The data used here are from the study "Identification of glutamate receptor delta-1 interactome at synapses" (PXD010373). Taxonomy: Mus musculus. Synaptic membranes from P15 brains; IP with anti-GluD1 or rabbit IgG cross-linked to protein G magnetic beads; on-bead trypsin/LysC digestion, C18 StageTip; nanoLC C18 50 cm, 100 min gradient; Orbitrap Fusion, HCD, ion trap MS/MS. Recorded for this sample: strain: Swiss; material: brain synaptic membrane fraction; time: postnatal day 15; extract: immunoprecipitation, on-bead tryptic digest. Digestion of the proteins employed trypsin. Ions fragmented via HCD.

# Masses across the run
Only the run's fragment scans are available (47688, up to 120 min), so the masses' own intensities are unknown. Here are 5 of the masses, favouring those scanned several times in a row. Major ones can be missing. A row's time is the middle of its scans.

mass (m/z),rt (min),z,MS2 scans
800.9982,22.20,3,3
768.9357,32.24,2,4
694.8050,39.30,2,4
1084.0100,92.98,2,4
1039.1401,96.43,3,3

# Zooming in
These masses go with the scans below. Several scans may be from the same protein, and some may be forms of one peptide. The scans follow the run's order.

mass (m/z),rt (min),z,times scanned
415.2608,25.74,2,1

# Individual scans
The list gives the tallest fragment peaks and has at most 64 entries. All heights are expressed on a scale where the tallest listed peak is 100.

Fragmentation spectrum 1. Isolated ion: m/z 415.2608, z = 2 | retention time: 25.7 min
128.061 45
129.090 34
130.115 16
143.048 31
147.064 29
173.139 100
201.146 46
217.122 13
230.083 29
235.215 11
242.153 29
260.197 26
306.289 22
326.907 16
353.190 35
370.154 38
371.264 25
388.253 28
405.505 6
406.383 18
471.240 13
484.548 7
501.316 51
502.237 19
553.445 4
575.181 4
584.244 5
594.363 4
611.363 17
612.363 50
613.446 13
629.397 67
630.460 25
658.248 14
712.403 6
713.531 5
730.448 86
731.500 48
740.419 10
Putative peptide: VTQLQLK, 98%
Peak identities: 260.197 y(2)+, 388.253 y(3)+, 612.363 y(5)-NH3+, 629.397 y(5)+, 730.448 y(6)+

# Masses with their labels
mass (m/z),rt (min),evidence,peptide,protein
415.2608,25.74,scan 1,VTQLQLK,Arhgef11